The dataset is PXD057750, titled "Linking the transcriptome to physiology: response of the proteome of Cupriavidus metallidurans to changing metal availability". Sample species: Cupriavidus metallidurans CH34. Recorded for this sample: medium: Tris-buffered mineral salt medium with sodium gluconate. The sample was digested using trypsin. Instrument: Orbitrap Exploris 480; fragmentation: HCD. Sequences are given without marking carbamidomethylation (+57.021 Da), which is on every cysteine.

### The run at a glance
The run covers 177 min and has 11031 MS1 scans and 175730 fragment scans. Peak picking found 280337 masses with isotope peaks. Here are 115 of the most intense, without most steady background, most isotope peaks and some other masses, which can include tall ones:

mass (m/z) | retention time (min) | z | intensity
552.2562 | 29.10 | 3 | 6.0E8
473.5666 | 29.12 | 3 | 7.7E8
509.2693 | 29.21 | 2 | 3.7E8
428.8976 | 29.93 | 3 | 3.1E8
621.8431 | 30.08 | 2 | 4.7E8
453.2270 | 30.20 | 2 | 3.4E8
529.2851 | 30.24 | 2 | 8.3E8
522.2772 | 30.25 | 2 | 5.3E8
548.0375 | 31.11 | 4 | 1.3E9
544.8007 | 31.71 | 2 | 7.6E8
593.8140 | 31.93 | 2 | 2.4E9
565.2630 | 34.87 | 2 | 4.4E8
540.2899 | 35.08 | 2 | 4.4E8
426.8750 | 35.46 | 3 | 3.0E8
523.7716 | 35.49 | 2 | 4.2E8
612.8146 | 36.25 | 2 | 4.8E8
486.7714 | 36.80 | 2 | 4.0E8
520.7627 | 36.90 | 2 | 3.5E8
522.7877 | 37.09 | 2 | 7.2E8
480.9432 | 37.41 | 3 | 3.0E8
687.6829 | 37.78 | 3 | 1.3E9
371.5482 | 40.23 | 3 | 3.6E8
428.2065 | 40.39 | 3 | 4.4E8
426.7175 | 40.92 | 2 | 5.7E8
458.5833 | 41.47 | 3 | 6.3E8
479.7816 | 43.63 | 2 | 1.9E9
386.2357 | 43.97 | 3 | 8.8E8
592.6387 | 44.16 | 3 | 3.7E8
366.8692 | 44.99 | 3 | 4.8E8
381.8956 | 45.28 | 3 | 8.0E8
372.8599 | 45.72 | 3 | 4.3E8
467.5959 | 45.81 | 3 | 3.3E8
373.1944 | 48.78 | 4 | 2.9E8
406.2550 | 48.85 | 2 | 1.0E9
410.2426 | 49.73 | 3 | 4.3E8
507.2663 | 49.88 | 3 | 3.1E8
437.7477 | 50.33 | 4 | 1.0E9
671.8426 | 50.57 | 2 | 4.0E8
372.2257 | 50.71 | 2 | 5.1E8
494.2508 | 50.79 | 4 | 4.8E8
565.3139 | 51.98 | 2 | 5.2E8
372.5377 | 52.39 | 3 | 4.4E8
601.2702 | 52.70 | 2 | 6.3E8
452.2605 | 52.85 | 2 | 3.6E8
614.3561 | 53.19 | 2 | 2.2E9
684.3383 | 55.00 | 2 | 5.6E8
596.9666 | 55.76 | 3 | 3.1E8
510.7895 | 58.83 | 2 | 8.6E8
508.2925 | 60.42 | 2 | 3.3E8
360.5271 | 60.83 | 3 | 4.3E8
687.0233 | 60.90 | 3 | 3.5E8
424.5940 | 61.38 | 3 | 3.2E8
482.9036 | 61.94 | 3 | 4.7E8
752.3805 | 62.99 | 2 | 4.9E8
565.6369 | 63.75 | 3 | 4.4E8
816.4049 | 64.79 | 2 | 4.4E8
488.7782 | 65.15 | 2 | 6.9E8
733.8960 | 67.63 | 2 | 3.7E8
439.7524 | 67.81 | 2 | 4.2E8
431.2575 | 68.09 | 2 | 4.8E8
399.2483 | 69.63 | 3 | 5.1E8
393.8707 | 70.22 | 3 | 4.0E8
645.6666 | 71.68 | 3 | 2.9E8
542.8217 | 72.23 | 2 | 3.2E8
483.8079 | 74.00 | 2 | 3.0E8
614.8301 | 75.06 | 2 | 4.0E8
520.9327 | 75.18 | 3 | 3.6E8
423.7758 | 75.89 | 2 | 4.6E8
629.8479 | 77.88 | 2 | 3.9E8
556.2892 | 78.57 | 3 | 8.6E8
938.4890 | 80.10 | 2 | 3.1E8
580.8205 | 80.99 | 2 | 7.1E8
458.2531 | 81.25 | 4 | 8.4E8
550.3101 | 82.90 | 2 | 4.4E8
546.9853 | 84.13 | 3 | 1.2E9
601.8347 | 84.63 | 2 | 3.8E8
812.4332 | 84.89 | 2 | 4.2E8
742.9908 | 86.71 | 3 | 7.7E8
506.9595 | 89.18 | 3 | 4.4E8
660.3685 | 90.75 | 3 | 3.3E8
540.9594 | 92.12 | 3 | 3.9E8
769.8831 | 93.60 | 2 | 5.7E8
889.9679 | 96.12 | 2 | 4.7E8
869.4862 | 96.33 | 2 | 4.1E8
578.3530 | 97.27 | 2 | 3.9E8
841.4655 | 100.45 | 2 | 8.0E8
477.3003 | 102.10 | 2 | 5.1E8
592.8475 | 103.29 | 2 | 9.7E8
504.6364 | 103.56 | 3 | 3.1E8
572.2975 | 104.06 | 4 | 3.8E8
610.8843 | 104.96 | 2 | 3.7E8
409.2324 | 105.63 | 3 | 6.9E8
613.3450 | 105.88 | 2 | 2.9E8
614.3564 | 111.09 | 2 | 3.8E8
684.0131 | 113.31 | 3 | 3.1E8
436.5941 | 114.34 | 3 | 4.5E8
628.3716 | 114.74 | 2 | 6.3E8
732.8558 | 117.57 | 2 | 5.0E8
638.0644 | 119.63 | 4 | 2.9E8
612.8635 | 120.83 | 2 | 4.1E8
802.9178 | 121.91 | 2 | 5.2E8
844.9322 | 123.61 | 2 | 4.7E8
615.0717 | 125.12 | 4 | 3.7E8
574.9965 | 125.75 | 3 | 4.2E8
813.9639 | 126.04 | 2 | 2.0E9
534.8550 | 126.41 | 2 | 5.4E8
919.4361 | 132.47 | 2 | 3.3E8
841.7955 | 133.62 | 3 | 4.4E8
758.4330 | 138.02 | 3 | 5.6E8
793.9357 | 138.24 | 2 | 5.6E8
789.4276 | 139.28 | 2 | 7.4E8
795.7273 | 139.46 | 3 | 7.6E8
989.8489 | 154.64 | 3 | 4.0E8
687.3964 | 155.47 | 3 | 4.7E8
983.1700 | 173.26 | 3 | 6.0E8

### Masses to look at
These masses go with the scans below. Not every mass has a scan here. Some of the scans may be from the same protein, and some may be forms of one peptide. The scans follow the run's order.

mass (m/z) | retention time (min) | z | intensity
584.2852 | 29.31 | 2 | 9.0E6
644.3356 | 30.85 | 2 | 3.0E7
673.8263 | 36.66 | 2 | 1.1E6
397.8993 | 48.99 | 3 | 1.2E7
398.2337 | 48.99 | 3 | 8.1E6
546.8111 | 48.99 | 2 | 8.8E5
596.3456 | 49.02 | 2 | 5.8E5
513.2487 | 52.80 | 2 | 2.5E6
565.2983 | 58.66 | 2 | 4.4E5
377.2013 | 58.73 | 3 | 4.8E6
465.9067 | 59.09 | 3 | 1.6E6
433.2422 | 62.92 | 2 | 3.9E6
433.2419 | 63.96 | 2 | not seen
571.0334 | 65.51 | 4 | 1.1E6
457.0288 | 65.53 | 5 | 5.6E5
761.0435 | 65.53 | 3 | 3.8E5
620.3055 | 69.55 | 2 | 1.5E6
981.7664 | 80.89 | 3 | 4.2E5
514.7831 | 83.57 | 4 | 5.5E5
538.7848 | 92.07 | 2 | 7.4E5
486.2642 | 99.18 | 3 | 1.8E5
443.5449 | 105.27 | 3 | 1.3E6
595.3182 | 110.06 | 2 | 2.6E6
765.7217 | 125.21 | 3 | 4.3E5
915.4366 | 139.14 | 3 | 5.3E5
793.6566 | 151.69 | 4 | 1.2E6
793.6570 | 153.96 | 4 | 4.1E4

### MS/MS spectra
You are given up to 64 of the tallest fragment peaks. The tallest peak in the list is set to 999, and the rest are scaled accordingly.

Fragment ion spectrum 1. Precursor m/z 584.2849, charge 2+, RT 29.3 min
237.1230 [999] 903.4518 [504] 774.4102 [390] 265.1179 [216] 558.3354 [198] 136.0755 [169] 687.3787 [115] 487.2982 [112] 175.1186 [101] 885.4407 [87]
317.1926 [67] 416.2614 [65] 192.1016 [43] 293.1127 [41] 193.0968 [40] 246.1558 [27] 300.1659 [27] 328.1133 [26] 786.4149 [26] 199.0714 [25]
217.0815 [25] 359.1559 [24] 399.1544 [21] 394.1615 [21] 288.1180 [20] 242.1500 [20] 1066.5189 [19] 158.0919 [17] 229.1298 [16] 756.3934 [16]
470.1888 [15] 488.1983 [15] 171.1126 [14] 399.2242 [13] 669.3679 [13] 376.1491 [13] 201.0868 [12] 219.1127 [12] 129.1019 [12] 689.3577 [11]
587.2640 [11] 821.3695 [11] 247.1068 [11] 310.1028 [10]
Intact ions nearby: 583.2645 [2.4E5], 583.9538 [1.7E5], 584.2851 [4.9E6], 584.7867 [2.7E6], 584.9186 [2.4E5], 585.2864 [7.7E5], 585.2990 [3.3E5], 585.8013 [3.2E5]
Peak annotations: {"y1 +R": 175.1186, "y2 +A": 246.1558, "y3 +A": 317.1926, "y4 +V": 416.2614, "y5 +A": 487.2982, "y6 +A": 558.3354, "y7 +E": 687.3787, "y8 +S": 774.4102, "y9 +E": 903.4518, "y10 +Y": 1066.5189, "b2 +TY": 265.1179, "b3 +E": 394.1615, "y1-NH3": 158.0919, "y2-NH3": 229.1298, "y3-NH3": 300.1659, "y7-H2O": 669.3679, "y8-H2O": 756.3934, "y9-H2O": 885.4407, "b2-H2O": 247.1068, "b3-H2O": 376.1491, "a2": 237.1230, "internal-AV": 171.1126, "internal-ES-H2O": 199.0714, "internal-EA": 201.0868, "internal-ES": 217.0815, "internal-AAV": 242.1500, "internal-SEA": 288.1180, "internal-YE": 293.1127, "internal-SEAA": 359.1559, "Y immonium": 136.0755}
Candidates:
1) TYESEAAVAAR (0.99)
Protein: Hydrolase, alpha/beta fold family (Rmet_1062, Q1LPH8)

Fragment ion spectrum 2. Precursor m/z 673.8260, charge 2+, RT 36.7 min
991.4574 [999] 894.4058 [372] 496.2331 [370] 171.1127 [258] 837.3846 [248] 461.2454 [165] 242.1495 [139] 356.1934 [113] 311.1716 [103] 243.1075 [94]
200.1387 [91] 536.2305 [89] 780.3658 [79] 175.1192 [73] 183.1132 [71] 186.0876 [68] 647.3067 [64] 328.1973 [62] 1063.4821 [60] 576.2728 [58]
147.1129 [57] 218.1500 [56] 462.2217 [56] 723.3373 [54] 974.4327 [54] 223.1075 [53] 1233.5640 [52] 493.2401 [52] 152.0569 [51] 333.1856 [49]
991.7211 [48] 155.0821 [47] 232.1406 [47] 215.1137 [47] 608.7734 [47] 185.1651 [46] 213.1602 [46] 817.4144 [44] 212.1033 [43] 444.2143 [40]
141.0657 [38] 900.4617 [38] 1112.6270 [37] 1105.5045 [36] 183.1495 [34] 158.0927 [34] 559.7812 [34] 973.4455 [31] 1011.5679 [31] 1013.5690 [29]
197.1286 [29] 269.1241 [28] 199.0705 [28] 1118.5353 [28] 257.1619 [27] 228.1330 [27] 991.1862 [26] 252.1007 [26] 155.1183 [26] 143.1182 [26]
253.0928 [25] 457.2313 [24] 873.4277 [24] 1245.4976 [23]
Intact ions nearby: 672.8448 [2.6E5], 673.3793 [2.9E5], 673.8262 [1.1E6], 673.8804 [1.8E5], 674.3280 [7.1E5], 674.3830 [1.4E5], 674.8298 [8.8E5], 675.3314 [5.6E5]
Peak annotations: -
Candidates: not identified

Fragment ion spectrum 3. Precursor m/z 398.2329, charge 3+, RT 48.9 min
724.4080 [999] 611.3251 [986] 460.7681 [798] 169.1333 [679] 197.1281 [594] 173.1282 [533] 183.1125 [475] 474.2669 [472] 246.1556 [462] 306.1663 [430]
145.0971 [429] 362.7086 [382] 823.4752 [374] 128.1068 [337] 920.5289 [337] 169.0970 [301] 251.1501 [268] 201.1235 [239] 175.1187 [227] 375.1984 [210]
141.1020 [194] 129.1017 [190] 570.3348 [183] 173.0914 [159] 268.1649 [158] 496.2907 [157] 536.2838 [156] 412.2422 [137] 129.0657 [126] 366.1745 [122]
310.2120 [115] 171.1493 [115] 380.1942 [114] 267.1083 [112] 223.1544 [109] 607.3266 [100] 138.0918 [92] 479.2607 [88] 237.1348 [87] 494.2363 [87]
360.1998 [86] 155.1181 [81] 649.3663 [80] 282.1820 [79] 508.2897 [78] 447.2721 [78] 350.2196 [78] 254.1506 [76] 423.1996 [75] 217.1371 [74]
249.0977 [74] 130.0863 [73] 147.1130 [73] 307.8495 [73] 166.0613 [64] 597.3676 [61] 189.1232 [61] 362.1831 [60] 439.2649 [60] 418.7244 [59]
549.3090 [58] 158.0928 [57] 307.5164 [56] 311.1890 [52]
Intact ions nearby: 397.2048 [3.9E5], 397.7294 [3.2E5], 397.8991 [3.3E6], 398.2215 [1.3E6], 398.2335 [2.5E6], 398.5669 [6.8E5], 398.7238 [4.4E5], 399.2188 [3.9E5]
Peak annotations: {"y1 +R": 175.1187, "y2 +A": 246.1556, "y3 +E": 375.1984, "y4 +V": 474.2669, "y5 +H": 611.3251, "y5²⁺": 306.1663, "y6 +L": 724.4080, "y6²⁺": 362.7086, "y7 +V": 823.4752, "y7²⁺": 412.2422, "y8 +P": 920.5289, "y8²⁺": 460.7681, "y8³⁺": 307.5164, "y9²⁺ +A": 496.2907, "b2 +VT": 201.1235, "y1-NH3": 158.0928, "b2-H2O": 183.1125, "b3-H2O": 254.1506, "a2": 173.1282, "internal-AP-CO": 141.1020, "internal-TA-CO": 145.0971, "internal-AP": 169.0970, "internal-PV-CO": 169.1333, "internal-TA": 173.0914, "internal-PV": 197.1281, "internal-LH-CO": 223.1544, "internal-HV": 237.1348, "internal-LH": 251.1501, "internal-APV": 268.1649, "internal-PVL": 310.2120, "internal-VLH": 350.2196, "internal-HVE": 366.1745, "internal-PVLH": 447.2721, "internal-LHVE": 479.2607, "y8³⁺+i": 307.8495}
Candidates:
1) VTAPVLHVEAR picked at isotope +1 (0.99)
Protein: Hydrolase, alpha/beta fold family (Rmet_1062, Q1LPH8)

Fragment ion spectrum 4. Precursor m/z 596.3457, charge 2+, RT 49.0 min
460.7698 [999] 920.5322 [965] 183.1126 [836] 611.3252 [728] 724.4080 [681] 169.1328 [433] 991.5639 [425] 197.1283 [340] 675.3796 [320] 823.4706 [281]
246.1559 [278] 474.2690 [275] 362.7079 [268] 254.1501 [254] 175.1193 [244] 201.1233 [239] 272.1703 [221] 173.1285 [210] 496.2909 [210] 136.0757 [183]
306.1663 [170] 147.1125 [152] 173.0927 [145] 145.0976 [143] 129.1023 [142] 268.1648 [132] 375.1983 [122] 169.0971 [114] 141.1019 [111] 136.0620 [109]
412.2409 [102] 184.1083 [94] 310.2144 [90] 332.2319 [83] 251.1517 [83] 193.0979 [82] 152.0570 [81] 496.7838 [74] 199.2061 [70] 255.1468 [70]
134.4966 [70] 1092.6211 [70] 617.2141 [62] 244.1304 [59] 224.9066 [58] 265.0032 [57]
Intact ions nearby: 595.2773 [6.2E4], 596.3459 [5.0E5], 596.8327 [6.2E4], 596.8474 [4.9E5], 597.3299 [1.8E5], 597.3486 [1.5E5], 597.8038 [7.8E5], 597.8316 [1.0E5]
Peak annotations: {"y1 +R": 175.1193, "y2 +A": 246.1559, "y3 +E": 375.1983, "y4 +V": 474.2690, "y5 +H": 611.3252, "y5²⁺": 306.1663, "y6 +L": 724.4080, "y6²⁺": 362.7079, "y7 +V": 823.4706, "y7²⁺": 412.2409, "y8 +P": 920.5322, "y8²⁺": 460.7698, "y9 +A": 991.5639, "y9²⁺": 496.2909, "y10 +T": 1092.6211, "b2 +VT": 201.1233, "b2-H2O": 183.1126, "b3-H2O": 254.1501, "a2": 173.1285, "internal-AP-CO": 141.1019, "internal-TA-CO": 145.0976, "internal-AP": 169.0971, "internal-PV-CO": 169.1328, "internal-TA": 173.0927, "internal-PV": 197.1283, "internal-LH": 251.1517, "internal-APV": 268.1648, "internal-PVL": 310.2144, "internal-PVLHVE": 675.3796}
Candidates:
1) VTAPVLHVEAR (0.99)
Protein: Hydrolase, alpha/beta fold family (Rmet_1062, Q1LPH8)

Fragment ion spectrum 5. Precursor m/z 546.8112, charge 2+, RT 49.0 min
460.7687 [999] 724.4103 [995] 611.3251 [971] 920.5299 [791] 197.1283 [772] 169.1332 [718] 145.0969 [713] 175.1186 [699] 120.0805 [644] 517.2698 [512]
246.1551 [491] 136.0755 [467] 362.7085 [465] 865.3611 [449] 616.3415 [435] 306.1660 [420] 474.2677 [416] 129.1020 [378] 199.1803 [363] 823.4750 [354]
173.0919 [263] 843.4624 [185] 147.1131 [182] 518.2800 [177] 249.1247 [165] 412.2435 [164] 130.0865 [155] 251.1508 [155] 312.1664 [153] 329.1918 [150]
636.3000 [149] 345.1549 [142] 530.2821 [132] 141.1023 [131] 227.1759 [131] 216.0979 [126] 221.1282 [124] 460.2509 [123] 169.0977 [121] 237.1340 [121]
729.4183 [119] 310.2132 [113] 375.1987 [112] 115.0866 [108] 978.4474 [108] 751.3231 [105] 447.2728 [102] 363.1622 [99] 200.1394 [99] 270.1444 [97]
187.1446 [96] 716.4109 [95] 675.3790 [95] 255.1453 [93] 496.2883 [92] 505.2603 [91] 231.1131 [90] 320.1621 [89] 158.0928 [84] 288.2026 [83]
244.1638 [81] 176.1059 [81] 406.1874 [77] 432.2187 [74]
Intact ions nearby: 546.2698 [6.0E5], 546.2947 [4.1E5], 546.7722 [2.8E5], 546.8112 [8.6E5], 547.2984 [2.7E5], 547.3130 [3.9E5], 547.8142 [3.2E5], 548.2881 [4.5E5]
Relative to scan 4, the neutral mass is about 99.07 Da lighter. Shared peaks include scan 4's y5²⁺, y6, y6²⁺, y7, y7²⁺, y8, y8²⁺ and y9²⁺.
Peak annotations: {"y1 +R": 175.1186, "y2 +A": 246.1551, "y3 +E": 375.1987, "y4 +V": 474.2677, "y5 +H": 611.3251, "y5²⁺": 306.1660, "y6 +L": 724.4103, "y6²⁺": 362.7085, "y7 +V": 823.4750, "y7²⁺": 412.2435, "y8 +P": 920.5299, "y8²⁺": 460.7687, "y9²⁺ +A": 496.2883, "b2 +TA": 173.0919, "b3 +P": 270.1444, "y1-NH3": 158.0928, "a2": 145.0969, "internal-AP-CO": 141.1023, "internal-AP": 169.0977, "internal-PV-CO": 169.1332, "internal-PV": 197.1283, "internal-HV": 237.1340, "internal-LH": 251.1508, "internal-PVL": 310.2132, "internal-PVLH": 447.2728, "internal-PVLHVE": 675.3790}
Candidates:
1) TAPVLHVEAR (0.99)
Protein: Hydrolase, alpha/beta fold family (Rmet_1062, Q1LPH8)

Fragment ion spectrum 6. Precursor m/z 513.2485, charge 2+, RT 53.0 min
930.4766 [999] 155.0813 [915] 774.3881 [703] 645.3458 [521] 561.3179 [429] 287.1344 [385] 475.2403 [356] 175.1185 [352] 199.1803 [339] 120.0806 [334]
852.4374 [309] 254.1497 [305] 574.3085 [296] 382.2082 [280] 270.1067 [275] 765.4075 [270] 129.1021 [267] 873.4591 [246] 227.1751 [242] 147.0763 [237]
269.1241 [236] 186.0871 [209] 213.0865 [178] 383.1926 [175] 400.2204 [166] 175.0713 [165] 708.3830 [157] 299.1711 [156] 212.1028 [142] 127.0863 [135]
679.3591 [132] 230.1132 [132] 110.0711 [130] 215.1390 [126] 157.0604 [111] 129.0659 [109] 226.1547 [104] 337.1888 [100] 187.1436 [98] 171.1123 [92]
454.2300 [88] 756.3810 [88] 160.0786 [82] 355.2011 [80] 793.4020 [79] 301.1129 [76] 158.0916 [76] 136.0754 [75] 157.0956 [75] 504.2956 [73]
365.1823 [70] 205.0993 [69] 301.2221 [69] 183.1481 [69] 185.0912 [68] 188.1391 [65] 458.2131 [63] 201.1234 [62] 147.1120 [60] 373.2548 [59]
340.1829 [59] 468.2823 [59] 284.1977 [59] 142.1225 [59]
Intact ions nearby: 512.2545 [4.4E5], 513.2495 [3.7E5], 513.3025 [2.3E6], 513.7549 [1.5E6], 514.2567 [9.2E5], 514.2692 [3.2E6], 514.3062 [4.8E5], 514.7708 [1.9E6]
Peak annotations: {"y1 +R": 175.1185, "y5": 679.3591, "y5²⁺": 340.1829, "y6 +N": 793.4020, "y1-NH3": 158.0916, "a2": 205.0993, "Y immonium": 136.0754}
Candidates:
1) MTNPMLYR (0.90)
Protein: Hydrolase, alpha/beta fold family (Rmet_1062, Q1LPH8)

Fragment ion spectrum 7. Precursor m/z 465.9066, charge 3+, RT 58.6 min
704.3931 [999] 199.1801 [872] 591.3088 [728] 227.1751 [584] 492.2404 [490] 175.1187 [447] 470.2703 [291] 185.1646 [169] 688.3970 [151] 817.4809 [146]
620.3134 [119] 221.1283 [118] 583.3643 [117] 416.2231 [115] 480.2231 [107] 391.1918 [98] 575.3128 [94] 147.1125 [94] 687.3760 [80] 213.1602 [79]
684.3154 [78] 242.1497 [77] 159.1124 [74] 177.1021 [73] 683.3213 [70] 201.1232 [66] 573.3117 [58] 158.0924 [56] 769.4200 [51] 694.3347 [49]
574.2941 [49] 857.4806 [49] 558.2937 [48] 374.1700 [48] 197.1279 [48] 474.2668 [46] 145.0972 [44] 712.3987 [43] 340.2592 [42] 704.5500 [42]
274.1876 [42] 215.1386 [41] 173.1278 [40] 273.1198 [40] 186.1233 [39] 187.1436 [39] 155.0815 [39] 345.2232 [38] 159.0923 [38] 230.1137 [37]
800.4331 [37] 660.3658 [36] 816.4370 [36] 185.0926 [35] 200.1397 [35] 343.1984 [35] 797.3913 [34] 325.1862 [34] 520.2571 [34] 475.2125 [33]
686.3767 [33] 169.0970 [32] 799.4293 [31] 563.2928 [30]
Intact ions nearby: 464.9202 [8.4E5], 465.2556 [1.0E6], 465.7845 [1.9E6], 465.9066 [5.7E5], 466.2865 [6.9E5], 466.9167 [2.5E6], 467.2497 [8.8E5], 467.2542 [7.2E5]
Peak annotations: {"y1 +R": 175.1187, "y4 +GM[Oxidation]T": 480.2231, "y6 +GF": 684.3154, "y11²⁺": 620.3134, "b4": 470.2703, "b5 +L": 583.3643, "b6 +E": 712.3987, "b7 +G": 769.4200, "y1-NH3": 158.0924, "y4-CH4SO": 416.2231, "y5-CH4SO": 563.2928}
Candidates:
1) RVVDLEGFGM[Oxidation]TR (0.99)
Protein: Hydrolase, alpha/beta fold family (Rmet_1062, Q1LPH8)

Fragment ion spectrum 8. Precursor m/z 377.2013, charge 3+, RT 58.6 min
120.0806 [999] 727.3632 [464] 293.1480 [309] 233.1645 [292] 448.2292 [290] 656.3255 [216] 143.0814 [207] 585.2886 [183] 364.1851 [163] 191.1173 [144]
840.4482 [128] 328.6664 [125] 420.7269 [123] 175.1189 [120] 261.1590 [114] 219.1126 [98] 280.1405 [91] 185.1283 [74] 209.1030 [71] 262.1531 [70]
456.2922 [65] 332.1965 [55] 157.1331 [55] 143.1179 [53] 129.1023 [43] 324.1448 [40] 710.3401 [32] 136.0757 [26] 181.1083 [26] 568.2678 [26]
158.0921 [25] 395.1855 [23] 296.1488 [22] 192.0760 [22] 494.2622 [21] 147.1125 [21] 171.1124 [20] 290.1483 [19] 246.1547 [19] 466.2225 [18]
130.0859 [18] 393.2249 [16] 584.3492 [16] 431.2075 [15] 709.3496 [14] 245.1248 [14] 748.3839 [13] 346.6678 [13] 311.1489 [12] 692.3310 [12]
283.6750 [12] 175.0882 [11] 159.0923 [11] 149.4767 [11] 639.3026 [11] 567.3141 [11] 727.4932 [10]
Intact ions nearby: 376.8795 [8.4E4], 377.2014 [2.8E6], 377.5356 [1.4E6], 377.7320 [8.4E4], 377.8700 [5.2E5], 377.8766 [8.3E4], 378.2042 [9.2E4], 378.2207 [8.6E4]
Peak annotations: {"y1 +R": 175.1189, "y2 +S": 262.1531, "y3 +W": 448.2292, "y4 +H": 585.2886, "y4²⁺": 293.1480, "y5 +A": 656.3255, "y5²⁺": 328.6664, "y6 +A": 727.3632, "y6²⁺": 364.1851, "y7 +L": 840.4482, "y7²⁺": 420.7269, "y8²⁺ +F": 494.2622, "b2 +AA": 143.0814, "b3 +F": 290.1483, "y1-NH3": 158.0921, "y2-NH3": 245.1248, "y3-NH3": 431.2075, "y4-NH3": 568.2678, "y5-NH3": 639.3026, "y6-H2O": 709.3496, "y6-NH3": 710.3401, "internal-LA-CO": 157.1331, "internal-AH-CO": 181.1083, "internal-LA": 185.1283, "internal-AF-CO": 191.1173, "internal-AH": 209.1030, "internal-AF": 219.1126, "internal-FL-CO": 233.1645, "internal-FL": 261.1590, "internal-AAH": 280.1405, "internal-HW-CO": 296.1488, "internal-HW": 324.1448, "internal-AFL": 332.1965, "internal-LAAH": 393.2249, "internal-AHW": 395.1855, "internal-AAHW": 466.2225, "F immonium": 120.0806, "W immonium": 159.0923}
Candidates:
1) AAFLAAHWSR (0.99)
Protein: Hydrolase, alpha/beta fold family (Rmet_1062, Q1LPH8)

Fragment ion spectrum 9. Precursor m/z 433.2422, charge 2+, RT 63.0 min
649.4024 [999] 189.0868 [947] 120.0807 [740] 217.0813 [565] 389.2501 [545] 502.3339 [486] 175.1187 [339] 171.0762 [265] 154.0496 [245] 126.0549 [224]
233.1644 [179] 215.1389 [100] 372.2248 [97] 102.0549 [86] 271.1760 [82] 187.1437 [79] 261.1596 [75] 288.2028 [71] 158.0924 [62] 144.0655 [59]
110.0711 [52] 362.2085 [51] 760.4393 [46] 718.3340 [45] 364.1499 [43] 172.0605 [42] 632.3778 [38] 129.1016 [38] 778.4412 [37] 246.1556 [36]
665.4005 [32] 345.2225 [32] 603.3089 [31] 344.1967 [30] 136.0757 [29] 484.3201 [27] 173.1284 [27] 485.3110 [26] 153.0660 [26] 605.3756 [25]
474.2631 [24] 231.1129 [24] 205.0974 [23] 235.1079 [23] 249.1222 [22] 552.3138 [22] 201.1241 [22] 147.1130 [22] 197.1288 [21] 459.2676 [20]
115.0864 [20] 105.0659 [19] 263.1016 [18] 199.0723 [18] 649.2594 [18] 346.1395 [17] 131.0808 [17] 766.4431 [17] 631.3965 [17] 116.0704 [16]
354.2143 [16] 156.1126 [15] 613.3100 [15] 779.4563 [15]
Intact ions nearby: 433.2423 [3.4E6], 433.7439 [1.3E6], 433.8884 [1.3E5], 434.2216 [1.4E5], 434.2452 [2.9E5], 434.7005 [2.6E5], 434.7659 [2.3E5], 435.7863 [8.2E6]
Peak annotations: {"y1 +R": 175.1187, "y2 +L": 288.2028, "y3 +T": 389.2501, "y4 +I": 502.3339, "y5 +F": 649.4024, "y6 +E": 778.4412, "b2 +SE": 217.0813, "b3 +F": 364.1499, "y1-NH3": 158.0924, "y2-NH3": 271.1760, "y3-NH3": 372.2248, "y4-H2O": 484.3201, "y4-NH3": 485.3110, "y5-H2O": 631.3965, "y5-NH3": 632.3778, "y6-H2O": 760.4393, "b2-H2O": 199.0723, "b3-H2O": 346.1395, "a2": 189.0868, "internal-IT-CO": 187.1437, "internal-IT-H2O": 197.1288, "internal-IT": 215.1389, "internal-FI-CO": 233.1644, "internal-FI": 261.1596, "internal-FIT-H2O": 344.1967, "internal-FIT": 362.2085, "E immonium": 102.0549, "F immonium": 120.0807}
Candidates:
1) SEFITLR (0.99)
Protein: Hydrolase, alpha/beta fold family (Rmet_1062, Q1LPH8)

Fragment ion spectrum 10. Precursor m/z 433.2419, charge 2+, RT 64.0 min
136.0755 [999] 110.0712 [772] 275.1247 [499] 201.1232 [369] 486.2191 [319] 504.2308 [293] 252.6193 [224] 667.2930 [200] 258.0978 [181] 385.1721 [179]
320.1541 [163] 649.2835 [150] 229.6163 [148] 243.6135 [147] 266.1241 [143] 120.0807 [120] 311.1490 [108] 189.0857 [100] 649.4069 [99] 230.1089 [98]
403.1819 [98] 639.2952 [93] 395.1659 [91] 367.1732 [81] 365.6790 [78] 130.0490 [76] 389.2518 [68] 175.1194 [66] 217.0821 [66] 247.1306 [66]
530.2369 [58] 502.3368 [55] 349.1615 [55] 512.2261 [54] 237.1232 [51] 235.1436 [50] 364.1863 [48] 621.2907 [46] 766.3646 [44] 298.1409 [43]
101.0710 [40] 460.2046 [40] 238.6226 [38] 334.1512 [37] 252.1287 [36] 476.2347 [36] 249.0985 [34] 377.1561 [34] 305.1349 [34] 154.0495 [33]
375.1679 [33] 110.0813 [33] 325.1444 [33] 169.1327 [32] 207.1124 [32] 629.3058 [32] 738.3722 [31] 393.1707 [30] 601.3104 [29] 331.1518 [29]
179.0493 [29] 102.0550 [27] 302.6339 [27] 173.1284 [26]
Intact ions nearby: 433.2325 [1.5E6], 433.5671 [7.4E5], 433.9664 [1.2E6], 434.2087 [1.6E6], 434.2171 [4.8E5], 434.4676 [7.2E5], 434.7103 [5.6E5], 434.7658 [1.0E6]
The same precursor as scan 9. The peaks in common include scan 9's b2, y1, y3, y4 and y5.
Peak annotations: {"y1 +R": 175.1194, "y3 +TL": 389.2518, "y4 +I": 502.3368, "y5 +F": 649.4069, "b2 +SE": 217.0821, "a2": 189.0857, "E immonium": 102.0550, "F immonium": 120.0807}
Candidates:
1) SEFITLR (0.90)
Protein: Hydrolase, alpha/beta fold family (Rmet_1062, Q1LPH8)

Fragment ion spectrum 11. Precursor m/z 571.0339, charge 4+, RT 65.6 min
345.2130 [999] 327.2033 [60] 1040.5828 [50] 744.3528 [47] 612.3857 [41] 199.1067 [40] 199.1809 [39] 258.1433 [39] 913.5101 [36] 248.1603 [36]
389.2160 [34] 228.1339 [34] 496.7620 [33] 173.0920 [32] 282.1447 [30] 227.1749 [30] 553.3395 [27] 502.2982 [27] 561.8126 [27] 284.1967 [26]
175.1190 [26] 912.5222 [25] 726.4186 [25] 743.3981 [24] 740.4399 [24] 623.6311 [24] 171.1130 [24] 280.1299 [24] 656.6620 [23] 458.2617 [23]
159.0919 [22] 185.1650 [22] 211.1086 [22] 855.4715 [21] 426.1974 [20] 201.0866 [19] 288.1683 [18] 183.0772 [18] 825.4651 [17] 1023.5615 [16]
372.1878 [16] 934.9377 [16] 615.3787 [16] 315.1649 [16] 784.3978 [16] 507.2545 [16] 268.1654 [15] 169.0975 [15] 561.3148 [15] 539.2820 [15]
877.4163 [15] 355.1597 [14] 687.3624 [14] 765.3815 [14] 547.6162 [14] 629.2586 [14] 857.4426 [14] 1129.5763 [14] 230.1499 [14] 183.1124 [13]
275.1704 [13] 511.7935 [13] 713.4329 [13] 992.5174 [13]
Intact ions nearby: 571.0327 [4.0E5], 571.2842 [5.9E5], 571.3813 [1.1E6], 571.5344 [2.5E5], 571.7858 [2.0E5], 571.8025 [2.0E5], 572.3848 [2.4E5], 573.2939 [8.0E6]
Peak annotations: {"y1 +R": 175.1190, "y6": 612.3857, "y7 +Q": 740.4399, "y8 +D": 855.4715, "y9 +H": 992.5174, "y9²⁺": 496.7620, "y10 +H": 1129.5763, "y12²⁺ +ML": 687.3624, "y14²⁺ +GH": 784.3978, "y16²⁺ +DA": 877.4163, "y17²⁺ +D": 934.9377, "y17³⁺": 623.6311, "y18³⁺ +V": 656.6620, "b2 +EA": 201.0866, "b2-H2O": 183.0772, "a2": 173.0920}
Candidates:
1) EAIVDDAGHMLHHDQPAVVAR (0.90)
Protein: Hydrolase, alpha/beta fold family (Rmet_1062, Q1LPH8)

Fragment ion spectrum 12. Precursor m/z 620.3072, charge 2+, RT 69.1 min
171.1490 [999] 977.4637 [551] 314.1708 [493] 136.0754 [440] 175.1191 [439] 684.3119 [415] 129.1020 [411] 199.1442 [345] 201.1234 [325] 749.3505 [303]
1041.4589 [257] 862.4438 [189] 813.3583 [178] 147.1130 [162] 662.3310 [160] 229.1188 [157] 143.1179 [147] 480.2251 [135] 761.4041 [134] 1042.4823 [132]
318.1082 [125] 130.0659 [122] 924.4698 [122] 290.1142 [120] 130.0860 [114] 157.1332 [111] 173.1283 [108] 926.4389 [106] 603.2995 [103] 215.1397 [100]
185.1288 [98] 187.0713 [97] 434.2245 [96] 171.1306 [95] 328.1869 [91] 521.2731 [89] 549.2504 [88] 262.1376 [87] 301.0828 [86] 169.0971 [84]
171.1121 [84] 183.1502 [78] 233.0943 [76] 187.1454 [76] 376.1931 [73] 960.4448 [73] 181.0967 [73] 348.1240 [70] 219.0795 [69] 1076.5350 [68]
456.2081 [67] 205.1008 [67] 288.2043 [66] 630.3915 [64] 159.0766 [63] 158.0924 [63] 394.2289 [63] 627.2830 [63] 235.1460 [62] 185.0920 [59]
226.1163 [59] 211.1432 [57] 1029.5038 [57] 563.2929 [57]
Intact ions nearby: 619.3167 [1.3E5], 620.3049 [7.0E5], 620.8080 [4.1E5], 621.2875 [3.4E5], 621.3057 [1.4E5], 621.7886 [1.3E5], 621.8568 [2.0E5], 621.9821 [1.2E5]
Relative to scan 7, this peptide measures about 156.10 Da lighter. Shared peaks include that scan's y1, y4 and y6. Shifted by that mass: scan 7's b4 to 314.1708 (b3 here).
Peak annotations: {"y1 +R": 175.1191, "y4 +GM[Oxidation]T": 480.2251, "y6 +GF": 684.3119, "y7 +E": 813.3583, "y8 +L": 926.4389, "y9 +D": 1041.4589, "b2 +VV": 199.1442, "b3 +D": 314.1708, "y1-NH3": 158.0924, "y5-CH4SO": 563.2929, "y8-CH4SO": 862.4438, "y9-CH4SO": 977.4637, "y10-CH4SO": 1076.5350, "a2": 171.1490, "internal-VDL": 328.1869}
Candidates:
1) VVDLEGFGM[Oxidation]TR (0.99)
Protein: Hydrolase, alpha/beta fold family (Rmet_1062, Q1LPH8)

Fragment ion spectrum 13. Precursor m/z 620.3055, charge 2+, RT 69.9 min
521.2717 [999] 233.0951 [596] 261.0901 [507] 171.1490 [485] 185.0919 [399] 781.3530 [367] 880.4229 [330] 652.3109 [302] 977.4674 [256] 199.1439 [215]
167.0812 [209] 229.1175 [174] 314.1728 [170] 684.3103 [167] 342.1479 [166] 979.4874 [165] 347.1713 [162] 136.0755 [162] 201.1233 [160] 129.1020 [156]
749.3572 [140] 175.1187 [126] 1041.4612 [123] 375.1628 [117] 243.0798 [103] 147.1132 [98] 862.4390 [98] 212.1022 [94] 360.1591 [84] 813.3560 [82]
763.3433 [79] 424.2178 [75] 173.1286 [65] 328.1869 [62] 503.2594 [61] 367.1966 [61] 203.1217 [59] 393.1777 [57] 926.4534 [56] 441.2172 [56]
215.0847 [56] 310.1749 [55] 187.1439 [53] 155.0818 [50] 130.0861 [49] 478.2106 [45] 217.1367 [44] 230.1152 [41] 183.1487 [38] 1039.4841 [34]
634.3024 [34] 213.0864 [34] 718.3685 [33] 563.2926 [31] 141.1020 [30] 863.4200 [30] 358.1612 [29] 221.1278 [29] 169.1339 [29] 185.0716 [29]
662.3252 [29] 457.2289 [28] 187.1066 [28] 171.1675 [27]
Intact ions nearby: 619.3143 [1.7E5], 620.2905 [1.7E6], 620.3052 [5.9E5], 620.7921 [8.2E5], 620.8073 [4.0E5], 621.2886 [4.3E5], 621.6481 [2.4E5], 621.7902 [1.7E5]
The same precursor as scan 12. Shared peaks include scan 12's b2, b3, y1, y6, y7, y8 and y9.
Peak annotations: {"y1 +R": 175.1187, "y6": 684.3103, "y7 +E": 813.3560, "y8 +L": 926.4534, "y9 +D": 1041.4612, "b2 +VV": 199.1439, "b3 +D": 314.1728, "y5-CH4SO": 563.2926, "y7-CH4SO": 749.3572, "y8-CH4SO": 862.4390, "y9-CH4SO": 977.4674, "a2": 171.1490}
Candidates:
1) VVDLEGFGM[Oxidation]TR (0.99)
Protein: Hydrolase, alpha/beta fold family (Rmet_1062, Q1LPH8)
Another precursor seems to contribute: EMVVEMPGGYK, 2+, precursor 620.29. Ions: y1 147.1132, b2 261.0901, y2 310.1749, b3 360.1591, y3 367.1966, y4 424.2178, y5 521.2717, y6 652.3109, y7 781.3530, y8 880.4229, y9 979.4874

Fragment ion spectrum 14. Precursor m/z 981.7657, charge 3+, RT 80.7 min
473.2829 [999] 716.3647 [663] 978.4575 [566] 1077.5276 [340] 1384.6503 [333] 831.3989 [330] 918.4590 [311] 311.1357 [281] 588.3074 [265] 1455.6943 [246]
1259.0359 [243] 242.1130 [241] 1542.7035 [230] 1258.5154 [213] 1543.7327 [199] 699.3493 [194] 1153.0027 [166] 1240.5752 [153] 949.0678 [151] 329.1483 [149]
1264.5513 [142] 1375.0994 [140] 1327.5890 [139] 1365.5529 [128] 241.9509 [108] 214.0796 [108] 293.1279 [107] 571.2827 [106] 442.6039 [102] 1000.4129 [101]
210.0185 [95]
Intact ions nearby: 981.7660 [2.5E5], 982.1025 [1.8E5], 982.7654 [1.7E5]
Peak annotations: {"y4": 473.2829, "y5 +N[Deamidated]": 588.3074, "y6 +Q": 716.3647, "y7 +D": 831.3989, "y8 +F": 978.4575, "y9 +V": 1077.5276, "y10 +Y": 1240.5752, "y12 +GS": 1384.6503, "y13 +A": 1455.6943, "y14 +S": 1542.7035, "y5-NH3": 571.2827, "y6-NH3": 699.3493, "y25-NH3²⁺": 1365.5529, "internal-PGS": 242.1130}
Candidates:
1) VPGSSPDNYTMDHSAGSYVFDQN[Deamidated]GQLR (0.90)
Protein: Cytochrome oxidase assembly protein, Sco1/SenC family (sco2, Q1LRR9)

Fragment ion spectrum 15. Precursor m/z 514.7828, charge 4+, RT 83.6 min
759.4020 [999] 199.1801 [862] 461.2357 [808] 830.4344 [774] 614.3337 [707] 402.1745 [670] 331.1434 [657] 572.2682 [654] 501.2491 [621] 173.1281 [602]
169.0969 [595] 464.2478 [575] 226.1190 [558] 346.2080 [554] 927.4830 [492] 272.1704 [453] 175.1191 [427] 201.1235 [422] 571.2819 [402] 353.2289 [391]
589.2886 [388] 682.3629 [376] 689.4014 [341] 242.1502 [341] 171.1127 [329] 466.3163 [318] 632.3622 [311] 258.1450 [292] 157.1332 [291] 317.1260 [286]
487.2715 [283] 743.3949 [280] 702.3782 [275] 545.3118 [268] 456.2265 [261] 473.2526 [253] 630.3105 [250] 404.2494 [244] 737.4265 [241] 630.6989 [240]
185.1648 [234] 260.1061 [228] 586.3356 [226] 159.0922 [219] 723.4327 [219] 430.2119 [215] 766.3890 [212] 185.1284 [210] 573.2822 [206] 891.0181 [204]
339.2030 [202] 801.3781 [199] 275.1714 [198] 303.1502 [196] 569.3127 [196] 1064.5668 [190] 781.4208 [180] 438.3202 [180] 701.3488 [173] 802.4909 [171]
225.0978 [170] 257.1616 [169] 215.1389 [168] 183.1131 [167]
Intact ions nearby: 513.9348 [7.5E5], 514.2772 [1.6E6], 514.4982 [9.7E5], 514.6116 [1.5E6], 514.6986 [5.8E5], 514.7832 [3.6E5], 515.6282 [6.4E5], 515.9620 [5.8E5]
Peak annotations: {"y1 +R": 175.1191, "y5": 545.3118, "y6 +H": 682.3629, "y7 +V": 781.4208, "y9 +PW": 1064.5668, "a2": 199.1801, "W immonium": 159.0922}
Candidates:
1) LIVISHGSGGAPWVHADLAR (0.75)
Protein: Dienelactone hydrolase (Rmet_1764, Q1LMI3), if the peptide is right

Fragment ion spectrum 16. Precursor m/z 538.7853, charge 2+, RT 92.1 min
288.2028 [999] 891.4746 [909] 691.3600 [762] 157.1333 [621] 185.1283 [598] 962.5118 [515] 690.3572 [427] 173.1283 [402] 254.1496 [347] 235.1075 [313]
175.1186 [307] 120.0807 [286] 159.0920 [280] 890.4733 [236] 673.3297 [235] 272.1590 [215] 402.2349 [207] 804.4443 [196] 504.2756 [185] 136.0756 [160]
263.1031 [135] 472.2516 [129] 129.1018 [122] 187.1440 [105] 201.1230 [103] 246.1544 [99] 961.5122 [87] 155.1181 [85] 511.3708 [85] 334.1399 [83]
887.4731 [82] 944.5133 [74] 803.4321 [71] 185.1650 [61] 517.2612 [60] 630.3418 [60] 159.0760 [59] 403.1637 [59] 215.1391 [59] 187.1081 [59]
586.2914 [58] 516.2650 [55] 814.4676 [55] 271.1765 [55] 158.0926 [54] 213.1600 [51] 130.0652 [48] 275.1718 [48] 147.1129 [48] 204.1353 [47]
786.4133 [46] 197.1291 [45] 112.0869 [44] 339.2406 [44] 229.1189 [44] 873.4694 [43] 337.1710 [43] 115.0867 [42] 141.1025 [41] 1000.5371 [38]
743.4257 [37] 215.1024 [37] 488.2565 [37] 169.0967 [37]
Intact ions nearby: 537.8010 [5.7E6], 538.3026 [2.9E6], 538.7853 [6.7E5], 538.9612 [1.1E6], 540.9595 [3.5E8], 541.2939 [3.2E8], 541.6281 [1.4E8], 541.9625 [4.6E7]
Peak annotations: {"y1 +K": 147.1129, "y2 +G": 204.1353, "y4 +PT": 402.2349, "y5 +D": 517.2612, "y6 +L": 630.3418, "y7 +L": 743.4257, "y8 +A": 814.4676, "b2 +DF": 263.1031, "b3 +A": 334.1399, "y1-H2O": 129.1018, "y2-NH3": 187.1081, "y9-NH3": 944.5133, "a2": 235.1075, "F immonium": 120.0807}
Candidates:
1) DFALLDPTGK (0.90)
Protein: Cytochrome oxidase assembly protein, Sco1/SenC family (sco2, Q1LRR9)
Another precursor seems to contribute: VDSTLVLTISNPEAR, 3+, precursor 538.96. Ions: y1 175.1186, b2 215.1024, y2 246.1544, y4 472.2516, b5 516.2650, y5 586.2914, y6 673.3297, y7 786.4133, y9 1000.5371

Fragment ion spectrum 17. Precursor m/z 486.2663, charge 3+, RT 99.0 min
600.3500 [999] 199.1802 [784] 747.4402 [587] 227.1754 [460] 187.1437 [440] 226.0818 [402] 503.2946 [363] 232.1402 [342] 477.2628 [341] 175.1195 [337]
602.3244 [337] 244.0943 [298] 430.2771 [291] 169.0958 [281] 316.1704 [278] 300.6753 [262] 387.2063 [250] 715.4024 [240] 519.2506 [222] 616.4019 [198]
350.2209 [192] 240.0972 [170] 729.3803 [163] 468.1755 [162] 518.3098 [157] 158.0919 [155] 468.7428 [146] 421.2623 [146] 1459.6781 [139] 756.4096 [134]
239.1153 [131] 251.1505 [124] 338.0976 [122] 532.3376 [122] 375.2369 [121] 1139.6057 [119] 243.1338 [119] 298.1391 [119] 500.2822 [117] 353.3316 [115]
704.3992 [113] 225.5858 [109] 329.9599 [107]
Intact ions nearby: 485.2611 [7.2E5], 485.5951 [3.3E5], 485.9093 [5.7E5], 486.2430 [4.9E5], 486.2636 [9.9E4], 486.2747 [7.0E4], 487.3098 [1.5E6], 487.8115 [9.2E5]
Peak annotations: -
Candidates: none found

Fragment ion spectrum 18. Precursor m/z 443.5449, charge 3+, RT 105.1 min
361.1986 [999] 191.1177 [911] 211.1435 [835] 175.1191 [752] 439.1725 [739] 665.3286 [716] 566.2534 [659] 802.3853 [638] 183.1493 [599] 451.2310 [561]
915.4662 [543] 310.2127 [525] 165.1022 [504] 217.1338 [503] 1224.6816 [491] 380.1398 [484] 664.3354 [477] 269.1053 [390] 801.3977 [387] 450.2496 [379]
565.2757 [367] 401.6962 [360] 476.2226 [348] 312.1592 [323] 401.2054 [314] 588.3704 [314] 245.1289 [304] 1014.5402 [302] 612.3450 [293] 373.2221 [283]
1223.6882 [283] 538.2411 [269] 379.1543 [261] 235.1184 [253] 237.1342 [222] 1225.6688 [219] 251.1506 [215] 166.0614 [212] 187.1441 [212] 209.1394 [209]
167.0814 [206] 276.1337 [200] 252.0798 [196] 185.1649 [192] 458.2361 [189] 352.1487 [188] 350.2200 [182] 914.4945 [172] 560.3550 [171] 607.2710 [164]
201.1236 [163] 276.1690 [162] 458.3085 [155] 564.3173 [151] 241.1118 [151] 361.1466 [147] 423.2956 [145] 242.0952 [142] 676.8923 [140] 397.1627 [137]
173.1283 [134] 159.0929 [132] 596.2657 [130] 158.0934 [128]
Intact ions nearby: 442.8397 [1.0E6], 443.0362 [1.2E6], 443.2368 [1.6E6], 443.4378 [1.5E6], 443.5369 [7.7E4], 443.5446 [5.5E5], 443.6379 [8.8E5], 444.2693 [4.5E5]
Peak annotations: {"y1 +R": 175.1191, "y2 +W": 361.1986, "y3 +D": 476.2226, "y4 +M": 607.2710, "b3 +DWH": 439.1725, "b4 +V": 538.2411, "y1-NH3": 158.0934, "W immonium": 159.0929}
Candidates:
1) DWHVIAMDWR (0.99)
Protein: Hydrolase, alpha/beta fold family (Rmet_1062, Q1LPH8)
Another precursor seems to contribute: AFQMHPFKPLVLHVDFQR, 5+, precursor 442.84. Ions: y3 450.2496, y4 565.2757, y6 801.3977, y10 1223.6882

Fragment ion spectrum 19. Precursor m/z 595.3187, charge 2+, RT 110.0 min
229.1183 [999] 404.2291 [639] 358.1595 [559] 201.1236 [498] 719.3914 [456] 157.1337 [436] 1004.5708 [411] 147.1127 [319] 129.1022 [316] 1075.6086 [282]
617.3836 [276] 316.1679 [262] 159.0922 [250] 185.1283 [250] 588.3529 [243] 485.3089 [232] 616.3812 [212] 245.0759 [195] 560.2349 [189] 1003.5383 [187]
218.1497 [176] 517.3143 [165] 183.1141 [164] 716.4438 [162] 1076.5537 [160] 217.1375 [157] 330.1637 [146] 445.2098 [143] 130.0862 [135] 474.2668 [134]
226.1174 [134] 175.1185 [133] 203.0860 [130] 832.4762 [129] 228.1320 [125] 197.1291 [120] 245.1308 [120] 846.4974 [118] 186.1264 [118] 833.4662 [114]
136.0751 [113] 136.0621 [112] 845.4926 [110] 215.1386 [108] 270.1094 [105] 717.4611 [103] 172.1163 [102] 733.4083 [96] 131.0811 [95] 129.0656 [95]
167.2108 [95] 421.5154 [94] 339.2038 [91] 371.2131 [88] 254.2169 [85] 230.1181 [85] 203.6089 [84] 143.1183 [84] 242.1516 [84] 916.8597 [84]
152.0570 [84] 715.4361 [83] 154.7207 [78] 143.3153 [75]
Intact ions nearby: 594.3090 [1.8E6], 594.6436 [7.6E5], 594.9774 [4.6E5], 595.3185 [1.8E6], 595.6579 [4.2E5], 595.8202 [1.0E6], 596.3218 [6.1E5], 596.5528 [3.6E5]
Peak annotations: {"y1 +K": 147.1127, "y2 +A": 218.1497, "y3 +W": 404.2291, "y4 +I": 517.3143, "y5 +A": 588.3529, "y6 +M": 719.3914, "y7 +I": 832.4762, "y9 +DE": 1076.5537, "b2 +ID": 229.1183, "b3 +E": 358.1595, "y1-H2O": 129.1022, "y1-NH3": 130.0862, "a2": 201.1236, "a3": 330.1637, "internal-IMA": 316.1679, "internal-EIMA": 445.2098, "W immonium": 159.0922}
Candidates:
1) IDEIMAIWAK (0.99)
Protein: Hydrolase, alpha/beta fold family (Rmet_1062, Q1LPH8)

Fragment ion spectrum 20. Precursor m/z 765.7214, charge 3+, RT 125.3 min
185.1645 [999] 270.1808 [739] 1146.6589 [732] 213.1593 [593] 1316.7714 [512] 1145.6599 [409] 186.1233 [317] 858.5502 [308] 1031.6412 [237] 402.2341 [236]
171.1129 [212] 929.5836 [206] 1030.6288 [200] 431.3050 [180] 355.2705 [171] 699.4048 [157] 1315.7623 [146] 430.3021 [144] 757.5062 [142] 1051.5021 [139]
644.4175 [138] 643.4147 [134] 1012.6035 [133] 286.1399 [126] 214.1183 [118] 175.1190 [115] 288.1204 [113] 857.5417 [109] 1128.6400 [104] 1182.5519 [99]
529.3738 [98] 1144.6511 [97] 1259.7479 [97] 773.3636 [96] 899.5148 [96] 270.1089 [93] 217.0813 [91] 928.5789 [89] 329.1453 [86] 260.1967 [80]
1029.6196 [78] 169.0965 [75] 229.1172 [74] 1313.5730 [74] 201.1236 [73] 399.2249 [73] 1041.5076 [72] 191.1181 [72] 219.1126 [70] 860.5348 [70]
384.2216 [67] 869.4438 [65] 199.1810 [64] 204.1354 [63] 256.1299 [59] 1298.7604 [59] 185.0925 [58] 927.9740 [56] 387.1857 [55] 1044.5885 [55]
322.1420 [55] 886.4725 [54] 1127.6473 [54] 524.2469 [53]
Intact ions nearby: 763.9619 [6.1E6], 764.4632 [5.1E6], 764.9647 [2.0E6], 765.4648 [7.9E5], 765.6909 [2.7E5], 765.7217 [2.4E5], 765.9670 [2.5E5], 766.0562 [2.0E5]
Peak annotations: {"y2 +GK": 204.1354, "y4 +PT": 402.2341, "b2 +NV": 214.1183, "b3 +D": 329.1453, "y4-H2O": 384.2216, "y8-NH3²⁺": 399.2249, "a2": 186.1233}
Candidates:
1) NVDISGATEFGKDFALLDPTGK (0.45)
Protein: Cytochrome oxidase assembly protein, Sco1/SenC family (sco2, Q1LRR9), if the peptide is right

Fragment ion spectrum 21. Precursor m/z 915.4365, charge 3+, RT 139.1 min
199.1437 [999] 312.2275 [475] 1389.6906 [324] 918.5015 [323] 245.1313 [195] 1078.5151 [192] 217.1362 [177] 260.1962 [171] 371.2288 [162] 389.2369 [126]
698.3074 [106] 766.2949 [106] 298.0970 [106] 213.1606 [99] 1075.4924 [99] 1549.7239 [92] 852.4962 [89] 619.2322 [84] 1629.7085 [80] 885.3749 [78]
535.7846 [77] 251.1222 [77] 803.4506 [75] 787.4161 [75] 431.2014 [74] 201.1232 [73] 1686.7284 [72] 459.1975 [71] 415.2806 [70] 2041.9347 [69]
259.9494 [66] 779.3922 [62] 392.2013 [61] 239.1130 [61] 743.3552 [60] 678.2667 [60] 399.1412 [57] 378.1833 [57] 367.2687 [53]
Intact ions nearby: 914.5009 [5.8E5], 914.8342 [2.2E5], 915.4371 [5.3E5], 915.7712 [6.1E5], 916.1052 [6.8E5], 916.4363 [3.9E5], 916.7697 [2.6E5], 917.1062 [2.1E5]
Peak annotations: {"y2 +LK": 260.1962, "y3 +E": 389.2369, "y8": 918.5015, "y9 +C": 1078.5151, "y12 +PDV": 1389.6906, "y13 +C": 1549.7239, "b2 +VV": 199.1437, "b3 +L": 312.2275, "y3-H2O": 371.2288, "internal-VL": 213.1606, "internal-LM-CO": 217.1362, "internal-TH": 239.1130, "internal-LM": 245.1313, "internal-HC": 298.0970, "internal-LMF": 392.2013, "internal-THC": 399.1412, "internal-GYTH": 459.1975}
Candidates:
1) VVLMFFGYTHCPDVCPTTMVELK (0.90)
Protein: Cytochrome oxidase assembly protein, Sco1/SenC family (sco2, Q1LRR9)

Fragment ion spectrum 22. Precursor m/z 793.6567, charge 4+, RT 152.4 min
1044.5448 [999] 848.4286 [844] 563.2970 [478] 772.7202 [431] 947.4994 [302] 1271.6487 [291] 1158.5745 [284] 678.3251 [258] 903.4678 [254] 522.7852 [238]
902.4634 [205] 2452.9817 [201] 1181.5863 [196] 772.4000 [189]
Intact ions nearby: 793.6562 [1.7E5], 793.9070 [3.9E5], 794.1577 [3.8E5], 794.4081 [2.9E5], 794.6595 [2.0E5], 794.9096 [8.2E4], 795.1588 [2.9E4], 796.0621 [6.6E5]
Peak annotations: {"y8": 947.4994, "y9 +P": 1044.5448, "y9²⁺": 522.7852, "y10 +N": 1158.5745}
Candidates:
1) FPFNKRYMELFDIQLANPQLMLDATR (0.60)
Protein: DUF1439 domain-containing protein (Rmet_2706, Q1LJU7), if the peptide is right

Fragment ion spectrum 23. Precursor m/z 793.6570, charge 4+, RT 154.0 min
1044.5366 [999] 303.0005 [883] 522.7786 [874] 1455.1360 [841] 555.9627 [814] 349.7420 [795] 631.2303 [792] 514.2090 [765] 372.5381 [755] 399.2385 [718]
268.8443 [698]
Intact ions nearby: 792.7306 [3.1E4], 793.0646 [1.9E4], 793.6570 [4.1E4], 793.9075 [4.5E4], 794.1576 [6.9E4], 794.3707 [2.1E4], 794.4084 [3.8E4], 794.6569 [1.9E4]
Peak annotations: {"y9": 1044.5366, "y9²⁺": 522.7786}
Candidates:
1) FPFNKRYMELFDIQLANPQLMLDATR (0.60)
Protein: DUF1439 domain-containing protein (Rmet_2706, Q1LJU7), if the peptide is right

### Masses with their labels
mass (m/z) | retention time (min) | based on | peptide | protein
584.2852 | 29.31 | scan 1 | TYESEAAVAAR | Hydrolase, alpha/beta fold family (Q1LPH8)
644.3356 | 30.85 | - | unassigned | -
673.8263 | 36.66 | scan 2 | unassigned | -
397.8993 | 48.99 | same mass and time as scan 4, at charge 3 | VTAPVLHVEAR | Hydrolase, alpha/beta fold family (Q1LPH8)
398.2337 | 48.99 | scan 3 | VTAPVLHVEAR picked at isotope +1 | Hydrolase, alpha/beta fold family (Q1LPH8)
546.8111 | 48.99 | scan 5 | TAPVLHVEAR | Hydrolase, alpha/beta fold family (Q1LPH8)
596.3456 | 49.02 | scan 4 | VTAPVLHVEAR | Hydrolase, alpha/beta fold family (Q1LPH8)
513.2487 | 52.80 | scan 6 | MTNPMLYR | Hydrolase, alpha/beta fold family (Q1LPH8)
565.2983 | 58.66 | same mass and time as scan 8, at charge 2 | AAFLAAHWSR | Hydrolase, alpha/beta fold family (Q1LPH8)
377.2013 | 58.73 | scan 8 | AAFLAAHWSR | Hydrolase, alpha/beta fold family (Q1LPH8)
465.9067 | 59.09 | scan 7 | RVVDLEGFGM[Oxidation]TR | Hydrolase, alpha/beta fold family (Q1LPH8)
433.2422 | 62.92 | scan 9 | SEFITLR | Hydrolase, alpha/beta fold family (Q1LPH8)
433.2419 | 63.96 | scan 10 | SEFITLR | Hydrolase, alpha/beta fold family (Q1LPH8)
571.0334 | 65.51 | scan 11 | EAIVDDAGHMLHHDQPAVVAR | Hydrolase, alpha/beta fold family (Q1LPH8)
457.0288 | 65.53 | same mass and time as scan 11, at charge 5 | EAIVDDAGHMLHHDQPAVVAR | Hydrolase, alpha/beta fold family (Q1LPH8)
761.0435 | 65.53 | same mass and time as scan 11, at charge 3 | EAIVDDAGHMLHHDQPAVVAR | Hydrolase, alpha/beta fold family (Q1LPH8)
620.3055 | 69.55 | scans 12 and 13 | VVDLEGFGM[Oxidation]TR | Hydrolase, alpha/beta fold family (Q1LPH8)
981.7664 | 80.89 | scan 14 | VPGSSPDNYTMDHSAGSYVFDQN[Deamidated]GQLR | sco2
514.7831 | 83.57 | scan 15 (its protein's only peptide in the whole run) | LIVISHGSGGAPWVHADLAR (uncertain) | Dienelactone hydrolase (Q1LMI3), if the peptide is right (rests on one peptide)
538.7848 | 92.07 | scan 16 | DFALLDPTGK | sco2
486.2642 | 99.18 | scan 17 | unassigned | -
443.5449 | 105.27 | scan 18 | DWHVIAMDWR | Hydrolase, alpha/beta fold family (Q1LPH8)
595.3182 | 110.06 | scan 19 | IDEIMAIWAK | Hydrolase, alpha/beta fold family (Q1LPH8)
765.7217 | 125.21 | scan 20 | NVDISGATEFGKDFALLDPTGK (only a guess) | sco2, if the peptide is right
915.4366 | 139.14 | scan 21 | VVLMFFGYTHCPDVCPTTMVELK | sco2
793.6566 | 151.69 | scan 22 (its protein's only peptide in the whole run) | FPFNKRYMELFDIQLANPQLMLDATR (uncertain) | DUF1439 domain-containing protein (Q1LJU7), if the peptide is right (rests on one peptide)
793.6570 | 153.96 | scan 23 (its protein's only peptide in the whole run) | FPFNKRYMELFDIQLANPQLMLDATR (uncertain) | DUF1439 domain-containing protein (Q1LJU7), if the peptide is right (rests on one peptide)

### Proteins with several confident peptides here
- Scans 1, 3, 4, 5, 6, 7, 8, 9, 10, 11, 12, 13, 18 and 19: 11 peptides of Hydrolase, alpha/beta fold family (Rmet_1062, Q1LPH8). These scans cover residues 9-15, 55-64, 128-139, 164-174, 187-196, 213-241 and 270-290 of its 297 residues.
- Scans 14, 16 and 21: 3 peptides of Cytochrome oxidase assembly protein, Sco1/SenC family (sco2, Q1LRR9). These scans cover residues 49-58, 69-91 and 157-183 of its 204 residues. Scan 20 may belong here too.